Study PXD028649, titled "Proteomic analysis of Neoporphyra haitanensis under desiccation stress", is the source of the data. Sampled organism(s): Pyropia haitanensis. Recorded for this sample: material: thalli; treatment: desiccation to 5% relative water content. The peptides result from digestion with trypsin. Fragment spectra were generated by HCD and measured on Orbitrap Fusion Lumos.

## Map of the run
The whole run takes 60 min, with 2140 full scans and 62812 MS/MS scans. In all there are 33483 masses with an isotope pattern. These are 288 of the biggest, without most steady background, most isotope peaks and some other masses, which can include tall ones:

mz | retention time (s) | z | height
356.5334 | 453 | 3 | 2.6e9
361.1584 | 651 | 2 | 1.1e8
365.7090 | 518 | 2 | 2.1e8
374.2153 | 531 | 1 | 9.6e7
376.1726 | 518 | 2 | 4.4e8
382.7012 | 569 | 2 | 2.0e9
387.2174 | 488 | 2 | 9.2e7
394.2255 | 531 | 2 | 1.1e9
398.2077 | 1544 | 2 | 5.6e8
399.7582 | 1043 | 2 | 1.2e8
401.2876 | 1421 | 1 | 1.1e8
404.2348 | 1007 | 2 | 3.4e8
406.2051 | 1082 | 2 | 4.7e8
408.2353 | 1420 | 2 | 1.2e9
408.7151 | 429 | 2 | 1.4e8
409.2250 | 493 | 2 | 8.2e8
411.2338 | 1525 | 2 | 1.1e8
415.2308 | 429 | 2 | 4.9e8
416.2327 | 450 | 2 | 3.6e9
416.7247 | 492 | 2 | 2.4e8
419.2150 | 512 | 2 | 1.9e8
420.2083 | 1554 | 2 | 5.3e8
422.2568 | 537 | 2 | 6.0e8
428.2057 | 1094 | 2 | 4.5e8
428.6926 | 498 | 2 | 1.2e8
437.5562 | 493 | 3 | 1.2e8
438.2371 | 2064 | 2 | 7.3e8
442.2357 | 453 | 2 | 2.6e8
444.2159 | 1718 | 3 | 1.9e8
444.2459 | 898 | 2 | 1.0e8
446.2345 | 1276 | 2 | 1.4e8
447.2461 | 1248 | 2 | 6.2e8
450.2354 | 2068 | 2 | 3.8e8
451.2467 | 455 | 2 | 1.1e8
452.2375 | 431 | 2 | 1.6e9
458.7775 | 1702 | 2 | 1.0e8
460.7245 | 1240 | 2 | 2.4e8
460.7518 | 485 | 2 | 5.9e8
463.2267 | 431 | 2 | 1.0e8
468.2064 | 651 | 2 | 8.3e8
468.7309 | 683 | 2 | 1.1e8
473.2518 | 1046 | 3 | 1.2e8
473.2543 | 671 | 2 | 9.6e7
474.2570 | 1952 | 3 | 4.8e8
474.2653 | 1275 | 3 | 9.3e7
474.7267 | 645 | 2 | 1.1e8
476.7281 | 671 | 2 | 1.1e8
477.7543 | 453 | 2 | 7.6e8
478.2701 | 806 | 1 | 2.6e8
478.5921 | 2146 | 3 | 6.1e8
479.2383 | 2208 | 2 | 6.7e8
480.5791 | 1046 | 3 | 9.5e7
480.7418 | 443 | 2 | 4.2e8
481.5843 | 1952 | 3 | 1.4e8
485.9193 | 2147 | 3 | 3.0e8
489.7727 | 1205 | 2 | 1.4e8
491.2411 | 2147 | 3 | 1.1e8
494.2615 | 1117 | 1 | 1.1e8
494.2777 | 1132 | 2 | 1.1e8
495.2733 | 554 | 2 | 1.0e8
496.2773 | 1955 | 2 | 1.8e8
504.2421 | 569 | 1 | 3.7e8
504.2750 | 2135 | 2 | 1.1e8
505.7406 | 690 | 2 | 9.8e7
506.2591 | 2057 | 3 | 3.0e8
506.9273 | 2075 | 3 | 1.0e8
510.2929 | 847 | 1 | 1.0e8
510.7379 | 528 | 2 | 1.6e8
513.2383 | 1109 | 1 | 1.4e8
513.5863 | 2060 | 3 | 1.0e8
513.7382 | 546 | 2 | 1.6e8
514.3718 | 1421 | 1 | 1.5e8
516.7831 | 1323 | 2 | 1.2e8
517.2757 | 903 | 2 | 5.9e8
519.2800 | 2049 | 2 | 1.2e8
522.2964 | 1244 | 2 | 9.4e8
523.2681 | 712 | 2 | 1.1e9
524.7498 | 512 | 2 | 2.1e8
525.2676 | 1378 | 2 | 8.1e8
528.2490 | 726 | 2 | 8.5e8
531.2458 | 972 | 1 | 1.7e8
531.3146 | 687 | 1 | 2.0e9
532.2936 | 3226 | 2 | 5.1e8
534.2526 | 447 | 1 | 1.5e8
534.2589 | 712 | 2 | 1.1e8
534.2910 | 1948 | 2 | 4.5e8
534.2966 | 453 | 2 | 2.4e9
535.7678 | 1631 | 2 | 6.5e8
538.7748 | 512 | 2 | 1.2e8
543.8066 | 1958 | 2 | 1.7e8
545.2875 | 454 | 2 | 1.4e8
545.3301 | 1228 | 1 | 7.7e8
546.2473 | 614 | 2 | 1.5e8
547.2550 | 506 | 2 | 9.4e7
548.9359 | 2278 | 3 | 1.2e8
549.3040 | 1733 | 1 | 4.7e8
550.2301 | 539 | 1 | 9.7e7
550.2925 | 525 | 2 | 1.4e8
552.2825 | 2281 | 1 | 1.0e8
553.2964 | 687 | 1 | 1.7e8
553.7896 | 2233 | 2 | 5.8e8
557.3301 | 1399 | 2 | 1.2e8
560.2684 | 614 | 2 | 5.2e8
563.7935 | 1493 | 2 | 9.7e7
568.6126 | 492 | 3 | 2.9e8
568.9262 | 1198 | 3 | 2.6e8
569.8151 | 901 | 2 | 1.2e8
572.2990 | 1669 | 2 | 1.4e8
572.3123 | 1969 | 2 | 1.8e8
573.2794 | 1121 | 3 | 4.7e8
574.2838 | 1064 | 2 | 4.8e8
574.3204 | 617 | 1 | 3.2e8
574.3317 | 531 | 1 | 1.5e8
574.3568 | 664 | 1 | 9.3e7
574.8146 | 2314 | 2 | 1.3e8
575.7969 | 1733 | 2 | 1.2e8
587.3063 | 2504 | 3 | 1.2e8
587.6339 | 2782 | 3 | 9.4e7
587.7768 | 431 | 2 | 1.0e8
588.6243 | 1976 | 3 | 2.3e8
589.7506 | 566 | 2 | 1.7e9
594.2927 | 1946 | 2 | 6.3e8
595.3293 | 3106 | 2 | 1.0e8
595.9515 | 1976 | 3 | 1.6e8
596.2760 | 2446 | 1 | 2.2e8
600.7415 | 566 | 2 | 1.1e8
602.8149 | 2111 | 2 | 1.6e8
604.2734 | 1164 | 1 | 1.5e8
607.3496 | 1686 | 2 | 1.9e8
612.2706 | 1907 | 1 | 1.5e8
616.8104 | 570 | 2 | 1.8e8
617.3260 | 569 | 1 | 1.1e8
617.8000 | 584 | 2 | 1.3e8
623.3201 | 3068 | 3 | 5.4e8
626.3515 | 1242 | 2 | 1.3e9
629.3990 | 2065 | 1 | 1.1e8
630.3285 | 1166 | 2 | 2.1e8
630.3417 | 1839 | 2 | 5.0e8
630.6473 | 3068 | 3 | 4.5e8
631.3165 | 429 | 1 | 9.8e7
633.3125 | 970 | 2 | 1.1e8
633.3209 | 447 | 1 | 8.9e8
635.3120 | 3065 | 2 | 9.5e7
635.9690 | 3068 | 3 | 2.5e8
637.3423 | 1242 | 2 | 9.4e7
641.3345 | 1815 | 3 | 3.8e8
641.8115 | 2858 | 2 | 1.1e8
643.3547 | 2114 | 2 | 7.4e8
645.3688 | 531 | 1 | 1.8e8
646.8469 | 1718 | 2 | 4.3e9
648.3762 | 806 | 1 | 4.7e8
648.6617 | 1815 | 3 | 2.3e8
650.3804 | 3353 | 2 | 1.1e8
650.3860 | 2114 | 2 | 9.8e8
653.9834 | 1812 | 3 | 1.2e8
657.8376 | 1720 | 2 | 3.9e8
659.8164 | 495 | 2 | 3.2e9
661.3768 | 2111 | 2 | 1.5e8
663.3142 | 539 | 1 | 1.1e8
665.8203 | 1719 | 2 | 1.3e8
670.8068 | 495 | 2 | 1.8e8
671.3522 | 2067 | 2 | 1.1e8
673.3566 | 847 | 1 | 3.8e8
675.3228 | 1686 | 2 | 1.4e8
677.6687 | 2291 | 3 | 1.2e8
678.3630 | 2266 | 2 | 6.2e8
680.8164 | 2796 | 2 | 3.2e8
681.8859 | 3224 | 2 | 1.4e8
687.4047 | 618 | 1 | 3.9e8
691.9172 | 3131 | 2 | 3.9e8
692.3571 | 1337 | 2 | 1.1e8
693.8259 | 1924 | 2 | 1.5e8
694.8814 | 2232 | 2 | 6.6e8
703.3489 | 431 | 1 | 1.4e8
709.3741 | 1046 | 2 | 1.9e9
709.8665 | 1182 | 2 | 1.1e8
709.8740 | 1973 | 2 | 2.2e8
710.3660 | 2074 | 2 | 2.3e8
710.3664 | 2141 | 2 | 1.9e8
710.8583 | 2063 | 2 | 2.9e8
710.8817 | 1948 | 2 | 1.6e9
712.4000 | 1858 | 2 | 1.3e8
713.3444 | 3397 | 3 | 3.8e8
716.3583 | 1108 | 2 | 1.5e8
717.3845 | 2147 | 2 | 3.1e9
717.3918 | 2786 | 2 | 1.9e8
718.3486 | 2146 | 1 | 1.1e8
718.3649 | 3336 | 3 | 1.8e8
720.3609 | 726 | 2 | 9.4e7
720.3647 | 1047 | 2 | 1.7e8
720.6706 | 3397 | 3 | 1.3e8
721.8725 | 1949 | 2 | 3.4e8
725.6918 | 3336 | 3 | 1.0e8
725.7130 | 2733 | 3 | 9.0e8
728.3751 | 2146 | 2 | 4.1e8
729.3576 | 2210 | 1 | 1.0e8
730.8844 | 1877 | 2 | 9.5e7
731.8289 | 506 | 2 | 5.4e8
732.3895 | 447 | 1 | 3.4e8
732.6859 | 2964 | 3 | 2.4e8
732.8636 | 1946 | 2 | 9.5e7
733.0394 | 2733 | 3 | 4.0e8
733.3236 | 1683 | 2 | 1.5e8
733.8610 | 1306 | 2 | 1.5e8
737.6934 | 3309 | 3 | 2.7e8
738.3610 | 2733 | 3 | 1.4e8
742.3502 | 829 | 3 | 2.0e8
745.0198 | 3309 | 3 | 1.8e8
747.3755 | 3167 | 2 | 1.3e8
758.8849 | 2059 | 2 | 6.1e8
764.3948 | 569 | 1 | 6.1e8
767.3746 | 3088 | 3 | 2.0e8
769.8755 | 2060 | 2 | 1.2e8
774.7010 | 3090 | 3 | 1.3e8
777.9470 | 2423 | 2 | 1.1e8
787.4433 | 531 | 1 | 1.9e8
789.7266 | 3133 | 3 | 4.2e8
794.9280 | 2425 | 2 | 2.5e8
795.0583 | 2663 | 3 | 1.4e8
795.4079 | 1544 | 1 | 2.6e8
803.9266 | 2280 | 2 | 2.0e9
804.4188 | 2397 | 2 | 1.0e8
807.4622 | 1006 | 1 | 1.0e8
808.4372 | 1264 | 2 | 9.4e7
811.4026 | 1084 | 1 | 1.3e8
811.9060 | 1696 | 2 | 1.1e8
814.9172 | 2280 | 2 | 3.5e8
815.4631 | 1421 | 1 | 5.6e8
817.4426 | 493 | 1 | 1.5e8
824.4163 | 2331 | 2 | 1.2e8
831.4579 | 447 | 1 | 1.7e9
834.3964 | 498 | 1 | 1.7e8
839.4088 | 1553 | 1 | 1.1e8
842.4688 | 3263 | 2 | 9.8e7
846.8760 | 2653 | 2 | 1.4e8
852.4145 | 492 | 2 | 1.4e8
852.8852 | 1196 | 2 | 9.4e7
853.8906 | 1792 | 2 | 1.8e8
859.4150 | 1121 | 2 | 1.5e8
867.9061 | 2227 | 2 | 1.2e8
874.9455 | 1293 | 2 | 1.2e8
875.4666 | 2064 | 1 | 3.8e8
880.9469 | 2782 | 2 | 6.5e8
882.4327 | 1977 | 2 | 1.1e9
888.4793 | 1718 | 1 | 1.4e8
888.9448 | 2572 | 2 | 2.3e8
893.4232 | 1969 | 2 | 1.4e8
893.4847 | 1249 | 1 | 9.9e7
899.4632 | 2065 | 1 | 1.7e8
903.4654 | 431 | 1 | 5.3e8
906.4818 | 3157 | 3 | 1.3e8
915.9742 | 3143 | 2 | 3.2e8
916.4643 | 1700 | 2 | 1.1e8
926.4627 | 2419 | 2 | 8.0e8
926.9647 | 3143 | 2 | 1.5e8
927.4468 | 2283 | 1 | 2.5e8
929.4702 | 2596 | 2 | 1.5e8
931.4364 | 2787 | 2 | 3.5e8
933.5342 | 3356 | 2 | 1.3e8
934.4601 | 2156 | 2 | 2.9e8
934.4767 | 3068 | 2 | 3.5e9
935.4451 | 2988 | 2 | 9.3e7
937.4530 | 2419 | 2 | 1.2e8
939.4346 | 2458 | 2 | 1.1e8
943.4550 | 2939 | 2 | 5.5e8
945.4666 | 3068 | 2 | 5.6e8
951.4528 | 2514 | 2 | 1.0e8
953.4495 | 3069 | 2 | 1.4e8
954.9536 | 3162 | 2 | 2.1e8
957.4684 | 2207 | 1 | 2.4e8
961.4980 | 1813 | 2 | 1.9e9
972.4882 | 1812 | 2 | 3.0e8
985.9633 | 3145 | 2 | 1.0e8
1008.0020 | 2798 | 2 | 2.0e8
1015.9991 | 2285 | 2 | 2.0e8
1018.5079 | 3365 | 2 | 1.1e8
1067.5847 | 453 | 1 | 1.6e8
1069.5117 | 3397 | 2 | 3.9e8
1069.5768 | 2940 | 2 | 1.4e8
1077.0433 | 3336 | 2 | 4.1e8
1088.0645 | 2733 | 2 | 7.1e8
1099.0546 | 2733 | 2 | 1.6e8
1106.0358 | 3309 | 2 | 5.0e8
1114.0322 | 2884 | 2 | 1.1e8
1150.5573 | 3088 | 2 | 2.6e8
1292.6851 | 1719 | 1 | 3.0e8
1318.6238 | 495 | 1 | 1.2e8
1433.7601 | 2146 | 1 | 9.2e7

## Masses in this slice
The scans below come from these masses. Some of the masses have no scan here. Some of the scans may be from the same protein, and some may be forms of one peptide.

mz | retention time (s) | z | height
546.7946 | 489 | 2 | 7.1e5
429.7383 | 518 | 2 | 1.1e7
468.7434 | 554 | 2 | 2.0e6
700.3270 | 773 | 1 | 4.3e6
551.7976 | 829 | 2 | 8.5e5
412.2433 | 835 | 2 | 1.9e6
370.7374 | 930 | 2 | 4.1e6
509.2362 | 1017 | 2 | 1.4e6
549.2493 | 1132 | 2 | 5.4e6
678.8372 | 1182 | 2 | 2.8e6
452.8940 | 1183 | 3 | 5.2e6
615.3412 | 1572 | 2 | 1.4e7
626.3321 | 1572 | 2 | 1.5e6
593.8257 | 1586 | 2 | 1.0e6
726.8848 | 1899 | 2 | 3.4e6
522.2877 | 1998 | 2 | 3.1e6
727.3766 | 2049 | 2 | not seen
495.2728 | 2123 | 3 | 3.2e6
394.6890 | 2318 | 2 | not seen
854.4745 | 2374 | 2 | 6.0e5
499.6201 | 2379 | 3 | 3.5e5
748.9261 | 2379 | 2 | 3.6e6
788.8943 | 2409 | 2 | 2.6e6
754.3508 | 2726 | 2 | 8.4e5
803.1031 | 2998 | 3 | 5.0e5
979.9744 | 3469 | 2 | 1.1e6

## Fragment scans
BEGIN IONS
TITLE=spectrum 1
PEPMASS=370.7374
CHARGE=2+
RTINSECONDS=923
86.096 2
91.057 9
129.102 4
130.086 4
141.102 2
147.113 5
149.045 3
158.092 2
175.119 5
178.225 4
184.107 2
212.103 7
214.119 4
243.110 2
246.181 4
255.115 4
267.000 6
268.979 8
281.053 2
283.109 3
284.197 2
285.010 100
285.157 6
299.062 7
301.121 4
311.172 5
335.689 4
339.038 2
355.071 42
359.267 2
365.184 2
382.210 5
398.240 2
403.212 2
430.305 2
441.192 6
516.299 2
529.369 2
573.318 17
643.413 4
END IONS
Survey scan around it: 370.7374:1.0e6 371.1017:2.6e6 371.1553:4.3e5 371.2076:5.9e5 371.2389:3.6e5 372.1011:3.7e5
Peak assignments: Imm-L/I = 86.10 | y1-H2O = 129.10 | y1-NH3 = 130.09 | y1 = 147.11 | a2 = 184.11 | b2 = 212.10 | y2 = 246.18 | b3 = 311.17 | y3 = 359.27 | b4-NH3 = 365.18 | b4 = 382.21 | y4 = 430.31 | y5 = 529.37 | y6 = 643.41
Assignment: PNVALVK - 99%
From: MDAR (A0A0A7TUT8, Pyropia haitanensis)

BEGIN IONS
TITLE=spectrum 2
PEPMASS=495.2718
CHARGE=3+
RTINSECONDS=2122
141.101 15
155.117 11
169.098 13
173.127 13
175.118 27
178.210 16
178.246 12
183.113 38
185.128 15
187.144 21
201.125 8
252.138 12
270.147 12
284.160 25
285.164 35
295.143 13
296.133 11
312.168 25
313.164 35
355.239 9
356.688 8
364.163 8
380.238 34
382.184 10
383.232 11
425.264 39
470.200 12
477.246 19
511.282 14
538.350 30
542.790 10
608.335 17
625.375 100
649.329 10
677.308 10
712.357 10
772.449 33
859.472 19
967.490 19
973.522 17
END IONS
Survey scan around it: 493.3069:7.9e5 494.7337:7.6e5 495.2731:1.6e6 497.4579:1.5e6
Peak assignments: a2 = 141.10 | b2 = 169.10 | int(SL-CO) = 173.13 | y1 = 175.12 | int(SL-H2O) = 183.11 | int(SL) = 201.13 | b3-H2O = 252.14 | b3 = 270.15 | b4 = 383.23 | y3 = 425.26 | b5 = 511.28 | y4 = 538.35 | y9-NH3 2+ = 542.79 | y5 = 625.38 | b7 = 712.36 | y6 = 772.45 | y7 = 859.47 | y8 = 973.52
Assignment: PATIQNSFSLIHR - 99%
From: Uncharacterized protein (I4F81_002290, A0ACC3BNZ1, Pyropia yezoensis)

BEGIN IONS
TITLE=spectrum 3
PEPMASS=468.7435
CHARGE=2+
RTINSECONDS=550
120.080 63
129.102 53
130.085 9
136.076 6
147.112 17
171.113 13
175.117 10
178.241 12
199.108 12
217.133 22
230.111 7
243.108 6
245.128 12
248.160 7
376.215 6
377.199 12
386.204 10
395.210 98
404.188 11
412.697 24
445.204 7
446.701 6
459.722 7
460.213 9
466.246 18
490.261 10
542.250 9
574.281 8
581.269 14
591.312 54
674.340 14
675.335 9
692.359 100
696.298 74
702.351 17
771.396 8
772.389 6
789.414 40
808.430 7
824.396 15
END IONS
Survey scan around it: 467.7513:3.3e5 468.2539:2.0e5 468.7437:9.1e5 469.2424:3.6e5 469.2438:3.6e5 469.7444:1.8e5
Peak assignments: Imm-F = 120.08 | y1-H2O = 129.10 | y1-NH3 = 130.09 | y1 = 147.11 | int(PT-CO) = 171.11 | int(PT) = 199.11 | a2 = 217.13 | int(QT) = 230.11 | int(NQ) = 243.11 | b2 = 245.13 | y2 = 248.16 | y3 = 376.22 | y7-H2O 2+ = 386.20 | y7 2+ = 395.21 | int(TTNQ) = 445.20 | y4 = 490.26 | y5-NH3 = 574.28 | y5 = 591.31 | y6-H2O = 674.34 | y6-NH3 = 675.34 | y6 = 692.36 | y7-H2O = 771.40 | y7-NH3 = 772.39 | y7 = 789.41
Assignment: FPTTNQTK - 99%
From: Uncharacterized protein (I4F81_000569, A0ACC3BJ36, Pyropia yezoensis)

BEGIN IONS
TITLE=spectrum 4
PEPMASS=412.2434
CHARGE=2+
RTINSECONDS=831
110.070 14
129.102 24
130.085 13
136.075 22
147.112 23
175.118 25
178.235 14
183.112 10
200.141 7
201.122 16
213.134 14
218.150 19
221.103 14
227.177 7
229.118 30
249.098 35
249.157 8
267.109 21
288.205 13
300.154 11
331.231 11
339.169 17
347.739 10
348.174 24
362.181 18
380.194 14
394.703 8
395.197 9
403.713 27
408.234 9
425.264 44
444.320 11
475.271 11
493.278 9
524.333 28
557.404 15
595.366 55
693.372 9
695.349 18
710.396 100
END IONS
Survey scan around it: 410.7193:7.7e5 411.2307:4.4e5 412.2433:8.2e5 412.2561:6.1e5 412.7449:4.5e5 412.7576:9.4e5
Peak assignments: Imm-H = 110.07 | y1 = 175.12 | a2 = 201.12 | b2 = 229.12 | y2 = 288.21 | b3 = 300.15 | y3-NH3 = 408.23 | y3 = 425.26 | y4 = 524.33 | y5 = 595.37 | y6-NH3 = 693.37 | y6 = 710.40
Assignment: IDAVHLR - 99%
From: Uncharacterized protein (I4F81_002290, A0ACC3BNZ1, Pyropia yezoensis)

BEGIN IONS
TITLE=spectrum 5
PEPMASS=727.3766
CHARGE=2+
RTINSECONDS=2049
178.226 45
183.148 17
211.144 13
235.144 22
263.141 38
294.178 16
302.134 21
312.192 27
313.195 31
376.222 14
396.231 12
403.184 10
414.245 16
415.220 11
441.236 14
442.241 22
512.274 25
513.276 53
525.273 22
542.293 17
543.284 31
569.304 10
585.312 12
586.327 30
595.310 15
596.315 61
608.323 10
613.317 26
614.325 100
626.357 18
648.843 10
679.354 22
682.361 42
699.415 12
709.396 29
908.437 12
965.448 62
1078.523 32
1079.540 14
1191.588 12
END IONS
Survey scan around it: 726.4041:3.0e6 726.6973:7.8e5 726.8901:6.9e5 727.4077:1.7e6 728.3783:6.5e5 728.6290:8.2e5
Peak assignments: a2 = 235.14 | b2 = 263.14 | b3 = 376.22 | y13 2+ = 596.32 | y6 = 608.32 | y7 = 679.35 | y10 = 908.44 | y11 = 965.45 | y12 = 1078.52 | y13 = 1191.59
Assignment: YVILGGGN(deam)AAGYAAR - 85%; or none of these - 15%
From: MDAR (A0A0A7TUT8, Pyropia haitanensis)

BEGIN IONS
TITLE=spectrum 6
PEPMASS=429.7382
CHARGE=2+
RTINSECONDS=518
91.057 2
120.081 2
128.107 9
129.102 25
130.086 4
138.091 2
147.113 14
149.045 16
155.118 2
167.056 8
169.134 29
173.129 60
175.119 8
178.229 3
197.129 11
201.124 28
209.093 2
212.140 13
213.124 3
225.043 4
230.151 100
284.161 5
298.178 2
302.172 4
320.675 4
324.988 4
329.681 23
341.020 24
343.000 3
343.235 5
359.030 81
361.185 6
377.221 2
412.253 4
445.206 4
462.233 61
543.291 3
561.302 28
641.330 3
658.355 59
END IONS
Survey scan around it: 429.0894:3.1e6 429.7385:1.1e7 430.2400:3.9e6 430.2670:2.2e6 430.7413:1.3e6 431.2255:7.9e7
Peak assignments: int(PV-CO) = 169.13 | a2 = 173.13 | y1 = 175.12 | int(PV) = 197.13 | b2 = 201.12 | b3 = 298.18 | y6-H2O 2+ = 320.68 | y6 2+ = 329.68 | y3 = 361.19 | y4-NH3 = 445.21 | y4 = 462.23 | y5-H2O = 543.29 | y5 = 561.30 | y6-NH3 = 641.33 | y6 = 658.36
Assignment: VTPVTGER - 98%
From: Uncharacterized protein (I4F81_010131, A0ACC3CCB2, Pyropia yezoensis)

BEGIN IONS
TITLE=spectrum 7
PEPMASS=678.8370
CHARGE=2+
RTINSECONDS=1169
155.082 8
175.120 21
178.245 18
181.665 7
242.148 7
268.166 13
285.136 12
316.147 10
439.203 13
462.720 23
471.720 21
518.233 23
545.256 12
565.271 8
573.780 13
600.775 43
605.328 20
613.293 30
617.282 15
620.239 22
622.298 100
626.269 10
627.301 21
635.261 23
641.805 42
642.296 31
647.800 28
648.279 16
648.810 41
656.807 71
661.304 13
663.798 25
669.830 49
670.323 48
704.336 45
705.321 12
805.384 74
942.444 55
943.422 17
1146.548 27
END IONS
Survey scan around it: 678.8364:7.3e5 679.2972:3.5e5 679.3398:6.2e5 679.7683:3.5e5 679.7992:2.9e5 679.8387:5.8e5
Peak assignments: int(PG) = 155.08 | y1 = 175.12 | b3 = 268.17 | int(FH) = 285.14 | y10-H2O 2+ = 462.72 | y10 2+ = 471.72 | y6 = 518.23 | y11 2+ = 545.26 | y13-H2O 2+ = 613.29 | y13 2+ = 622.30 | precursor-H2O 2+ = 669.83 | precursor-NH3 2+ = 670.32 | y8 = 704.34 | y9 = 805.38 | y10 = 942.44
Assignment: LPGFHTSVGGGGDR - 99%
From: MDAR (A0A0A7TUT8, Pyropia haitanensis)

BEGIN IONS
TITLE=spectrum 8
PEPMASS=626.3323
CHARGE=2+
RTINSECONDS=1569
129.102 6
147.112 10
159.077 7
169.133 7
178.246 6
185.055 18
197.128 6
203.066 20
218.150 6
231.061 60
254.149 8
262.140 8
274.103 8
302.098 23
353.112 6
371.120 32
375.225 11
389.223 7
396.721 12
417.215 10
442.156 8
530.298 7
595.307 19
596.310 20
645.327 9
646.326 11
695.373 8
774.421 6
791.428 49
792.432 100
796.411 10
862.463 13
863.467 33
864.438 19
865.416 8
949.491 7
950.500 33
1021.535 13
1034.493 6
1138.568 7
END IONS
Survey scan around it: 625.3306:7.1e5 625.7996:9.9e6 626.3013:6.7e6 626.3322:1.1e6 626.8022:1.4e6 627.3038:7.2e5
Peak assignments: y1-H2O = 129.10 | y1 = 147.11 | y2 = 218.15 | y7 = 695.37 | y8 = 796.41 | b11 = 1034.49 | y12 = 1138.57
Assignment: LGADVTAVDVAAK with a sodium ion in place of a proton (+21.982 Da); the site is not settled - 40%; or none of these - 60%
From: MDAR (A0A0A7TUT8, Pyropia haitanensis), if the peptide is right

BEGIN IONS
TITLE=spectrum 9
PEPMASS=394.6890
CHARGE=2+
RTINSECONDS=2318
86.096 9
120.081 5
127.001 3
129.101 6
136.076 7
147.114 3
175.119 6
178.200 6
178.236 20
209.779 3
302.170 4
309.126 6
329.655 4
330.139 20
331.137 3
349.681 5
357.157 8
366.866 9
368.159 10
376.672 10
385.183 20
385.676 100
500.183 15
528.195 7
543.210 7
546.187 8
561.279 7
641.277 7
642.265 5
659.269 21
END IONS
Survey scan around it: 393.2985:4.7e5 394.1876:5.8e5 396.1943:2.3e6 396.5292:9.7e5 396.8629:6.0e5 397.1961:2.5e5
Peak assignments: none made
Assignment: unassigned

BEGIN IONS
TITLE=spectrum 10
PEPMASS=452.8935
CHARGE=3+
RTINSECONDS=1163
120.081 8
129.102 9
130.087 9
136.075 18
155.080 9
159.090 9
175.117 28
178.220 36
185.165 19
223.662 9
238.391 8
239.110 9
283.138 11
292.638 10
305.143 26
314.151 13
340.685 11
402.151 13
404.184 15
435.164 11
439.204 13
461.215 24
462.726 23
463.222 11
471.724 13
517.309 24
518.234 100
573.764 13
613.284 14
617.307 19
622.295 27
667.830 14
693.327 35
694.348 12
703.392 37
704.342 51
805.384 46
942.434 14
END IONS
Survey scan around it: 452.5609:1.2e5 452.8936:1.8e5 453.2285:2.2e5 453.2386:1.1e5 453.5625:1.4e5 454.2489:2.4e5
The same neutral mass as scan 7, at another charge and at about the same time. Recurring here: scan 7's y1, y6, y8, y9, y10, y10 2+ and y13 2+.
Peak assignments: Imm-F = 120.08 | int(PG) = 155.08 | y1 = 175.12 | y4 = 404.18 | y5 = 461.22 | y10-H2O 2+ = 462.73 | y10 2+ = 471.72 | y6 = 518.23 | y12 2+ = 573.76 | y13-H2O 2+ = 613.28 | y7 = 617.31 | y13 2+ = 622.30 | y8 = 704.34 | y9 = 805.38 | y10 = 942.43
Assignment: LPGFHTSVGGGGDR - 99%
From: MDAR (A0A0A7TUT8, Pyropia haitanensis)

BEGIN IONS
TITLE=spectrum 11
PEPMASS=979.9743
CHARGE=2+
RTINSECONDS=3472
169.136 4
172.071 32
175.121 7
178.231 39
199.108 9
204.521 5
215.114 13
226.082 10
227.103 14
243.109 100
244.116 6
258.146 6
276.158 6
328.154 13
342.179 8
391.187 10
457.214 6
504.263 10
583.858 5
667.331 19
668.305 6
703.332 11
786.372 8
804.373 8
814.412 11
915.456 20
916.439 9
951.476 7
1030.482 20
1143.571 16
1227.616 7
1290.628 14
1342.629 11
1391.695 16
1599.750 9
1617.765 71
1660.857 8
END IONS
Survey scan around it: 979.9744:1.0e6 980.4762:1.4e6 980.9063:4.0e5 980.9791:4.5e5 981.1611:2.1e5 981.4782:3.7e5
Peak assignments: b2 = 172.07 | int(PE-CO) = 199.11 | a3 = 215.11 | b3-NH3 = 226.08 | int(PE) = 227.10 | b3 = 243.11 | y2-H2O = 258.15 | y2 = 276.16 | int(PET) = 328.15 | b4 = 342.18 | y3 = 391.19 | y4 = 504.26 | y5 = 667.33 | int(PETFLD) = 703.33 | y6 = 814.41 | y7 = 915.46 | y8 = 1030.48 | y9 = 1143.57 | y10 = 1290.63 | y11 = 1391.70 | y13-H2O = 1599.75 | y13 = 1617.77
Assignment: NGAVPETFLDTFYLDEK - 99%
From: Uncharacterized protein (I4F81_010131, A0ACC3CCB2, Pyropia yezoensis)

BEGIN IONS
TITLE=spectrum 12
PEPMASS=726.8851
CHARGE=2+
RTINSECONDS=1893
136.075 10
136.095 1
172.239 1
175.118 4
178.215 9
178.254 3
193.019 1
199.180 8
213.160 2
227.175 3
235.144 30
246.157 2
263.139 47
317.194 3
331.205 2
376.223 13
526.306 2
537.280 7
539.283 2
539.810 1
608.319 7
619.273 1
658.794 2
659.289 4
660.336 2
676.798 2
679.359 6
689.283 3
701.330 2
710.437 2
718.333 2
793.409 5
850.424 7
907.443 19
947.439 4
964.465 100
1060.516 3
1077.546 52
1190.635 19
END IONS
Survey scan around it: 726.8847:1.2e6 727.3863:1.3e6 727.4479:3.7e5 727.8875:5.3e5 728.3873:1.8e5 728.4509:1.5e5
Relative to scan 5, the neutral mass is about 0.98 Da lighter. The peaks in common include scan 5's b2, b3, y6 and y7. Shifted by that mass: that scan's y10 to 907.44, y11 to 964.47, y12 to 1077.55.
Peak assignments: Imm-Y = 136.08 | y1 = 175.12 | int(IL-CO) = 199.18 | int(VI) = 213.16 | int(IL) = 227.18 | a2 = 235.14 | y2 = 246.16 | b2 = 263.14 | y3 = 317.19 | b3 = 376.22 | y5 = 537.28 | y12 2+ = 539.28 | y6 = 608.32 | y7 = 679.36 | y8 = 793.41 | y9 = 850.42 | y10 = 907.44 | y11-NH3 = 947.44 | y11 = 964.47 | y12-NH3 = 1060.52 | y12 = 1077.55 | y13 = 1190.64
Assignment: YVILGGGNAAGYAAR - 99%
From: MDAR (A0A0A7TUT8, Pyropia haitanensis)

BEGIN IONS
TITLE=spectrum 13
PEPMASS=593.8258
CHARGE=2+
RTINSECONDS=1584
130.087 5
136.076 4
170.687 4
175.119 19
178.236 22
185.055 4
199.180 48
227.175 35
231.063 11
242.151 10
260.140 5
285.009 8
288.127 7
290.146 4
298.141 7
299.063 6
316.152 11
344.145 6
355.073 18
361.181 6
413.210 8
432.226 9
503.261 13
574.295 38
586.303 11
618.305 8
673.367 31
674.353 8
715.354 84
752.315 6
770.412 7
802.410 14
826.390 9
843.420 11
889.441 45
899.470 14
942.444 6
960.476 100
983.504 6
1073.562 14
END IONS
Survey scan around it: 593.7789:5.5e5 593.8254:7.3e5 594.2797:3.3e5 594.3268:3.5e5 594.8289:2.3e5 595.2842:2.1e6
Peak assignments: y1 = 175.12 | a2 = 199.18 | b2 = 227.18 | int(VAA) = 242.15 | y2 = 290.15 | int(SEV-H2O) = 298.14 | int(SEV) = 316.15 | y3 = 361.18 | y4 = 432.23 | y5 = 503.26 | y6 = 574.30 | y7 = 673.37 | y8 = 802.41 | y9 = 889.44 | y10 = 960.48 | y11 = 1073.56
Assignment: ILASEVAAAADR - 99%
From: Uncharacterized protein (I4F81_008459, A0ACC3C6Y7, Pyropia yezoensis)

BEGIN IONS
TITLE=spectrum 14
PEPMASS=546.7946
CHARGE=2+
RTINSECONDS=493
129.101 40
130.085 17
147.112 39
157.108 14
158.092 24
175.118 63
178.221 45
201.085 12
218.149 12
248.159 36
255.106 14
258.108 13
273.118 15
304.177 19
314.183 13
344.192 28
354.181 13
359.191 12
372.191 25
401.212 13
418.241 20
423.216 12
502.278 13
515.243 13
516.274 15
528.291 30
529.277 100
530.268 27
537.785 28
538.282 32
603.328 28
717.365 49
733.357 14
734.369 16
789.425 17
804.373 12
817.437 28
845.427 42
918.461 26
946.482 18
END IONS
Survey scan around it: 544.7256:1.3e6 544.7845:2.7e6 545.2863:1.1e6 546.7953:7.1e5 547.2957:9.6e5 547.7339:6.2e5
Relative to scan 3, the neutral mass is about 156.10 Da heavier. Shared peaks include that scan's y1, y2 and y7.
Peak assignments: y1-H2O = 129.10 | y1-NH3 = 130.09 | y1 = 147.11 | y2 = 248.16 | b2 = 304.18 | b6 2+ = 359.19 | b7 2+ = 423.22 | b4 = 502.28 | precursor-H2O 2+ = 537.79 | precursor-NH3 2+ = 538.28 | b5 = 603.33 | b6 = 717.37 | y7 = 789.43 | a7 = 817.44 | b7 = 845.43 | y8-H2O = 918.46 | b8 = 946.48
Assignment: RFPTTNQTK - 99%
From: Uncharacterized protein (I4F81_000569, A0ACC3BJ36, Pyropia yezoensis)

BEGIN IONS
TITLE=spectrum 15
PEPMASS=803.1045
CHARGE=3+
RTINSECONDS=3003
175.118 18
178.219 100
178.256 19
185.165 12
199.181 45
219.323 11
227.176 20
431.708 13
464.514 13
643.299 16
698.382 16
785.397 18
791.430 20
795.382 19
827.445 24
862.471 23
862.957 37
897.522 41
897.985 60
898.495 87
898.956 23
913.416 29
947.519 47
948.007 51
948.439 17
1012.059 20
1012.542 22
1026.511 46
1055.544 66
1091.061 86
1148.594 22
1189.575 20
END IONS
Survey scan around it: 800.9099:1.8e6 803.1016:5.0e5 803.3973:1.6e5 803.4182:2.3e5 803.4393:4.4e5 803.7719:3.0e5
Peak assignments: y1 = 175.12 | a2 = 199.18 | b2 = 227.18 | y14 2+ = 698.38 | y16 2+ = 791.43 | y18 2+ = 862.47 | b10 = 897.52 | y19 2+ = 897.99 | y19 2+ M+1 = 898.50 | y20 2+ = 947.52 | y21 2+ = 1012.06 | b11 = 1012.54 | y22 2+ = 1055.54 | y23 2+ = 1091.06
Assignment: ILASEVAAAADRGEGVPGEAAALLR - 90%
From: Uncharacterized protein (I4F81_008459, A0ACC3C6Y7, Pyropia yezoensis)

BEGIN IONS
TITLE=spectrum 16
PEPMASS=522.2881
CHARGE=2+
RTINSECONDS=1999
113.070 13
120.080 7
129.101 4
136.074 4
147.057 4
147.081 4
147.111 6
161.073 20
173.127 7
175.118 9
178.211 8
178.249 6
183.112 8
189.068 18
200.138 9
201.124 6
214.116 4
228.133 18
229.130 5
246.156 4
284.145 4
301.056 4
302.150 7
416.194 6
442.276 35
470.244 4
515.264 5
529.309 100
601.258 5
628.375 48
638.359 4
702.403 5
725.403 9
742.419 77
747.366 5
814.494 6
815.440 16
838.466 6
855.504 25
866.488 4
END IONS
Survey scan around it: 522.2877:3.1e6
Peak assignments: a2 = 161.07 | y1 = 175.12 | b2 = 189.07 | int(LN-CO) = 200.14 | int(NV) = 214.12 | int(LN) = 228.13 | b3-H2O = 284.15 | b3 = 302.15 | b4 = 416.19 | y4 = 442.28 | b5 = 515.26 | y5 = 529.31 | y6 = 628.38 | y7 = 742.42 | y8-NH3 = 838.47 | y8 = 855.50
Assignment: GMLNVSPIGR - 99%
From: Uncharacterized protein (I4F81_008956, A0ACC3C8C5, Pyropia yezoensis)

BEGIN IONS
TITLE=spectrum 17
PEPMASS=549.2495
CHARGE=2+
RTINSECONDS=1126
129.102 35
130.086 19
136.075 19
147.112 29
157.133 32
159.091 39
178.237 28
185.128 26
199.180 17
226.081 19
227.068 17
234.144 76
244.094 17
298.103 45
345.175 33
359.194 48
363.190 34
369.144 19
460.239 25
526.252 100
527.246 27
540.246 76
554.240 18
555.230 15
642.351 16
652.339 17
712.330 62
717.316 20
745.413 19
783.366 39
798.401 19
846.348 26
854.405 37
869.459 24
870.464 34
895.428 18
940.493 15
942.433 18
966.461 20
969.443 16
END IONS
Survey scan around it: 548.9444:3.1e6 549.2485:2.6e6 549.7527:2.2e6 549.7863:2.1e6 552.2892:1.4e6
Peak assignments: y1-H2O = 129.10 | y1-NH3 = 130.09 | Imm-Y = 136.08 | y1 = 147.11 | Imm-W = 159.09 | b2-H2O = 226.08 | b2-NH3 = 227.07 | y2 = 234.14 | b2 = 244.09 | b3-NH3 = 298.10 | y3-H2O = 345.18 | y3 = 363.19 | b4-NH3 = 369.14 | y4 = 526.25 | precursor-H2O 2+ = 540.25 | b5-H2O = 554.24 | b5-NH3 = 555.23 | y5 = 712.33 | y6 = 783.37 | b7-H2O = 846.35 | y7 = 854.41 | y8 = 969.44
Assignment: QDAAWYESK - 99%
From: MDAR (A0A0A7TUT8, Pyropia haitanensis)

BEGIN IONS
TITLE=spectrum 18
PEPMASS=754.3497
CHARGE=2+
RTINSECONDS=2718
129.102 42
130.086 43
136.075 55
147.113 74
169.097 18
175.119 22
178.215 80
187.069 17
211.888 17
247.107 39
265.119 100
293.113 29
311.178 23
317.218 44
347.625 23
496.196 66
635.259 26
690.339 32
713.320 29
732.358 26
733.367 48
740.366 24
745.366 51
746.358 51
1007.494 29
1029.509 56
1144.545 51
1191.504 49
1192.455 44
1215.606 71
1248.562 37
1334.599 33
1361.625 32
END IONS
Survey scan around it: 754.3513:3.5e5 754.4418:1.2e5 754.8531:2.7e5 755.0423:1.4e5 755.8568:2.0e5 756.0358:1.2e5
Peak assignments: y1-H2O = 129.10 | y1-NH3 = 130.09 | Imm-Y = 136.08 | y1 = 147.11 | a2 = 265.12 | b2 = 293.11 | y3 = 317.22 | y9 = 1029.51 | y10 = 1144.55 | y11 = 1215.61 | y12-NH3 = 1361.63
Assignment: EYADGLELYDGLK plus a sodium ion in place of a proton (+21.982 Da), site not determined - 40%; or none of these - 60%
From: MDAR (A0A0A7TUT8, Pyropia haitanensis), if the peptide is right

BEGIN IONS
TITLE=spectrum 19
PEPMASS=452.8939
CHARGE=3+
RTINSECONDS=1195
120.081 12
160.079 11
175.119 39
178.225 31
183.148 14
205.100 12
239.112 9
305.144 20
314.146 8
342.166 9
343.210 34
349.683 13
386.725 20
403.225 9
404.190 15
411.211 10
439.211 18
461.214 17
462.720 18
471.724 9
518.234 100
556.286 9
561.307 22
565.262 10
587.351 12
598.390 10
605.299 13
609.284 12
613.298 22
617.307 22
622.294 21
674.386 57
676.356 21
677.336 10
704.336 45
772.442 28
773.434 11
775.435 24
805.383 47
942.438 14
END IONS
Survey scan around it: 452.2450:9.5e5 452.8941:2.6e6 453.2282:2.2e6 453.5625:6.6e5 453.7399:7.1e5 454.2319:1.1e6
Same neutral mass as scan 7, at another charge and at about the same time. Shared peaks include scan 7's y1, y6, y8, y9, y10, y10 2+ and y13 2+.
Peak assignments: Imm-F = 120.08 | y1 = 175.12 | a2 = 183.15 | int(GF) = 205.10 | y4 = 404.19 | b8-H2O 2+ = 411.21 | int(PGFH) = 439.21 | y5 = 461.21 | y10-H2O 2+ = 462.72 | y10 2+ = 471.72 | y6 = 518.23 | y12-NH3 2+ = 565.26 | y13-H2O 2+ = 613.30 | y7 = 617.31 | y13 2+ = 622.29 | y8 = 704.34 | y9 = 805.38 | y10 = 942.44
Assignment: LPGFHTSVGGGGDR - 99%
From: MDAR (A0A0A7TUT8, Pyropia haitanensis)

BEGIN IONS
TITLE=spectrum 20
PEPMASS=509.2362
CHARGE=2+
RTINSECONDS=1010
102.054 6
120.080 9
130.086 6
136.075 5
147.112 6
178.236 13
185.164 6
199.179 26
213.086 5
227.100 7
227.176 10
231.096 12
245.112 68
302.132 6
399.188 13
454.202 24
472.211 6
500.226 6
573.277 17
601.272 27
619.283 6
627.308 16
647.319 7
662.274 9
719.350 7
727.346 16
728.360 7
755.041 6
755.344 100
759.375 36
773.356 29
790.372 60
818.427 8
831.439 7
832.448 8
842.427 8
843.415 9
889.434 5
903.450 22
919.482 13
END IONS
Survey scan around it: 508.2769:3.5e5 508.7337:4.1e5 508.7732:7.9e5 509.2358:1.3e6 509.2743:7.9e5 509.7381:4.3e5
Peak assignments: a1 = 102.05 | Imm-F = 120.08 | y2-H2O = 227.10 | a2 = 231.10 | y2 = 245.11 | y3 = 302.13 | y4 = 399.19 | b4-H2O = 454.20 | b4 = 472.21 | precursor-H2O 2+ = 500.23 | b5-H2O = 601.27 | b5 = 619.28 | b7-H2O = 755.34 | y7 = 759.38 | b7 = 773.36
Assignment: EEGRFPGPE - 99%
From: Uncharacterized protein (I4F81_000569, A0ACC3BJ36, Pyropia yezoensis)

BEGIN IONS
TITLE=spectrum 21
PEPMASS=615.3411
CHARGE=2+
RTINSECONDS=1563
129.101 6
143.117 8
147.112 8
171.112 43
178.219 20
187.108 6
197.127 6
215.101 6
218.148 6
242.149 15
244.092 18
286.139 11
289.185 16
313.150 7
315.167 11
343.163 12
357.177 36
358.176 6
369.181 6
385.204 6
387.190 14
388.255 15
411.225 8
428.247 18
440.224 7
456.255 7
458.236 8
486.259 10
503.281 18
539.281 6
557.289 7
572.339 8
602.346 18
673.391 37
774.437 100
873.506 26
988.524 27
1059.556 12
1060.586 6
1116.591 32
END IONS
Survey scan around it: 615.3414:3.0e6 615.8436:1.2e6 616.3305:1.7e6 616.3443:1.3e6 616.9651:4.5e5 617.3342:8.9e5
Peak assignments: y1-H2O = 129.10 | a2 = 143.12 | y1 = 147.11 | b2 = 171.11 | int(DV-CO) = 187.11 | int(DV) = 215.10 | y2 = 218.15 | b3 = 242.15 | int(GAD) = 244.09 | int(ADV) = 286.14 | y3 = 289.19 | b4 = 357.18 | int(AVDV) = 385.20 | y4 = 388.26 | y9-H2O 2+ = 428.25 | y5-NH3 = 486.26 | y5 = 503.28 | b6-H2O = 539.28 | b6 = 557.29 | y6 = 602.35 | y7 = 673.39 | y8 = 774.44 | y9 = 873.51 | y10 = 988.52 | y11 = 1059.56 | y12 = 1116.59
Assignment: LGADVTAVDVAAK - 99%
From: MDAR (A0A0A7TUT8, Pyropia haitanensis)

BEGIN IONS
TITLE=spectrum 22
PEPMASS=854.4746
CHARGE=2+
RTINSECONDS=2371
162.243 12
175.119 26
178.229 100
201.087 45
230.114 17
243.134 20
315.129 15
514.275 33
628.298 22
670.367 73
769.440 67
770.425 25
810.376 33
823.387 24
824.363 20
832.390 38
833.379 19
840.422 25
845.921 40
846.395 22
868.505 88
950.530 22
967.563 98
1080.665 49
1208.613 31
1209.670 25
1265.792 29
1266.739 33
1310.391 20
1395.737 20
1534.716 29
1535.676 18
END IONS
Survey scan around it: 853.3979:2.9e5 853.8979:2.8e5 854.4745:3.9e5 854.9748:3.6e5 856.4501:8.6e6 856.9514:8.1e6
Peak assignments: b2 = 201.09 | y2 = 230.11 | int(EI) = 243.13 | y5 = 514.28 | b6 = 628.30 | y7 = 670.37 | y8 = 769.44 | y9 = 868.51 | y10-NH3 = 950.53 | y10 = 967.56 | y11 = 1080.67
Assignment: AEIEGQLVVVGVGARPN - 99%
From: MDAR (A0A0A7TUT8, Pyropia haitanensis)

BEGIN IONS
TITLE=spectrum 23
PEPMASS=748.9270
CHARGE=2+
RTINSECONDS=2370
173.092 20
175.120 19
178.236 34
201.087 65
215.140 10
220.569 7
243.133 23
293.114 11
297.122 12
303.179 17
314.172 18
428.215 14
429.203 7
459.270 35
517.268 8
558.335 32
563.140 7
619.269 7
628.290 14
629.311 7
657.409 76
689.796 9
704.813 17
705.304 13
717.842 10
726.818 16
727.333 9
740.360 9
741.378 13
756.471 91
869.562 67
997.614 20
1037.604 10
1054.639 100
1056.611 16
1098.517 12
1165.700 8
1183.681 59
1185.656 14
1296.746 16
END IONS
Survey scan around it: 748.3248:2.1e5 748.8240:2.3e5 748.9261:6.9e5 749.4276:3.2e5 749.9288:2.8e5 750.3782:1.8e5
Relative to scan 22, this peptide measures about 211.10 Da lighter. Recurring here: scan 22's b2 and b6. Moved by the same mass: scan 22's y5 to 303.18 (y3 here), y7 to 459.27 (y5 here), y8 to 558.34 (y6 here), y9 to 657.41 (y7 here), y10 to 756.47 (y8 here).
Peak assignments: a2 = 173.09 | y1 = 175.12 | b2 = 201.09 | int(EI-CO) = 215.14 | int(EI) = 243.13 | y3 = 303.18 | b3 = 314.17 | int(IEGQ) = 428.22 | y5 = 459.27 | y6 = 558.34 | b6 = 628.29 | y7 = 657.41 | b7 = 741.38 | y8 = 756.47 | y9 = 869.56 | y10 = 997.61 | y11-NH3 = 1037.60 | y11 = 1054.64 | y12 = 1183.68 | y13 = 1296.75
Assignment: AEIEGQLVVVGVGAR - 99%
From: MDAR (A0A0A7TUT8, Pyropia haitanensis)

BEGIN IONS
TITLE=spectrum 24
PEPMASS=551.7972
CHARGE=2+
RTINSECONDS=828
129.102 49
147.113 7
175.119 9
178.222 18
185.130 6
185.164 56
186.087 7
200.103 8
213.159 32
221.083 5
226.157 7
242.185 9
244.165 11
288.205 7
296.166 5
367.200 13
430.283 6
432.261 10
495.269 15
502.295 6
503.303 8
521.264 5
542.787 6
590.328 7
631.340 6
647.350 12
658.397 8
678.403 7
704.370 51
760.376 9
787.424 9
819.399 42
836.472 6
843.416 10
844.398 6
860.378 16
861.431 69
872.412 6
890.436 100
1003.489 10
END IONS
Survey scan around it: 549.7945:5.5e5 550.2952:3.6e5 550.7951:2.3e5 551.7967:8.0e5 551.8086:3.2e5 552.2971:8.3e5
Peak assignments: y1 = 175.12 | int(LA) = 185.13 | a2 = 185.16 | b2 = 213.16 | y2 = 288.21 | y4 = 432.26 | y5 = 503.30 | precursor-H2O 2+ = 542.79 | y6 = 590.33 | y7 = 647.35 | y8 = 704.37 | y9 = 819.40 | y10 = 890.44
Assignment: VLADGGSAGSLR - 99%
From: Uncharacterized protein (I4F81_008459, A0ACC3C6Y7, Pyropia yezoensis)

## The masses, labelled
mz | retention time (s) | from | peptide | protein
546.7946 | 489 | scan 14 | RFPTTNQTK | Uncharacterized protein (A0ACC3BJ36)
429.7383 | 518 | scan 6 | VTPVTGER | Uncharacterized protein (A0ACC3CCB2)
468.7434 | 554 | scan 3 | FPTTNQTK | Uncharacterized protein (A0ACC3BJ36)
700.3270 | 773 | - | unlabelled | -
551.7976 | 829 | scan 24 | VLADGGSAGSLR | Uncharacterized protein (A0ACC3C6Y7)
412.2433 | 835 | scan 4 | IDAVHLR | Uncharacterized protein (A0ACC3BNZ1)
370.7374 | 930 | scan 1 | PNVALVK | MDAR (A0A0A7TUT8)
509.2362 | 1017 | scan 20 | EEGRFPGPE | Uncharacterized protein (A0ACC3BJ36)
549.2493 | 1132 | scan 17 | QDAAWYESK | MDAR (A0A0A7TUT8)
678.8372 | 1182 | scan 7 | LPGFHTSVGGGGDR | MDAR (A0A0A7TUT8)
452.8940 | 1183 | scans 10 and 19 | LPGFHTSVGGGGDR | MDAR (A0A0A7TUT8)
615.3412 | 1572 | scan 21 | LGADVTAVDVAAK | MDAR (A0A0A7TUT8)
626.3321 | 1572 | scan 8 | LGADVTAVDVAAK with a sodium ion in place of a proton (+21.982 Da); the site is not settled (only a guess) | MDAR (A0A0A7TUT8), if the peptide is right
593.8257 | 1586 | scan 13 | ILASEVAAAADR | Uncharacterized protein (A0ACC3C6Y7)
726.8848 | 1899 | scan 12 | YVILGGGNAAGYAAR | MDAR (A0A0A7TUT8)
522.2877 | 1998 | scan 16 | GMLNVSPIGR | Uncharacterized protein (A0ACC3C8C5)
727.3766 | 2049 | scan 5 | YVILGGGN(deam)AAGYAAR | MDAR (A0A0A7TUT8)
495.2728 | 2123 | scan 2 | PATIQNSFSLIHR | Uncharacterized protein (A0ACC3BNZ1)
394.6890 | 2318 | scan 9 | unlabelled | -
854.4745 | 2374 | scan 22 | AEIEGQLVVVGVGARPN | MDAR (A0A0A7TUT8)
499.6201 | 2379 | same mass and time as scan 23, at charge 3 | AEIEGQLVVVGVGAR | MDAR (A0A0A7TUT8)
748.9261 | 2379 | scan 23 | AEIEGQLVVVGVGAR | MDAR (A0A0A7TUT8)
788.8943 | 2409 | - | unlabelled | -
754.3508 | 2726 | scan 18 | EYADGLELYDGLK and a sodium ion in place of a proton (+21.982 Da), position not fixed by the fragments (only a guess) | MDAR (A0A0A7TUT8), if the peptide is right
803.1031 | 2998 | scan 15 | ILASEVAAAADRGEGVPGEAAALLR | Uncharacterized protein (A0ACC3C6Y7)
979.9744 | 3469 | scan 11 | NGAVPETFLDTFYLDEK | Uncharacterized protein (A0ACC3CCB2)

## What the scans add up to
- Scans 1, 5, 7, 10, 12, 17, 19, 21, 22 and 23: 7 peptides of MDAR (A0A0A7TUT8, Pyropia haitanensis). These scans cover residues 58-72, 114-136, 142-154 and 302-323 of its 359 residues. Scans 8 and 18 may belong here too.
- Scans 2 and 4: 2 peptides of Uncharacterized protein (I4F81_002290, A0ACC3BNZ1, Pyropia yezoensis). These scans cover residues 291-303 and 434-440 of its 447 residues.
- Scans 3, 14 and 20: 3 peptides of Uncharacterized protein (I4F81_000569, A0ACC3BJ36, Pyropia yezoensis). These scans cover residues 1066-1074 and 1121-1129 of its 1129 residues.
- Scans 6 and 11: 2 peptides of Uncharacterized protein (I4F81_010131, A0ACC3CCB2, Pyropia yezoensis). These scans cover residues 194-201 and 240-256 of its 273 residues.
- Scans 13, 15 and 24: 3 peptides of Uncharacterized protein (I4F81_008459, A0ACC3C6Y7, Pyropia yezoensis). These scans cover residues 167-178 and 201-225 of its 338 residues.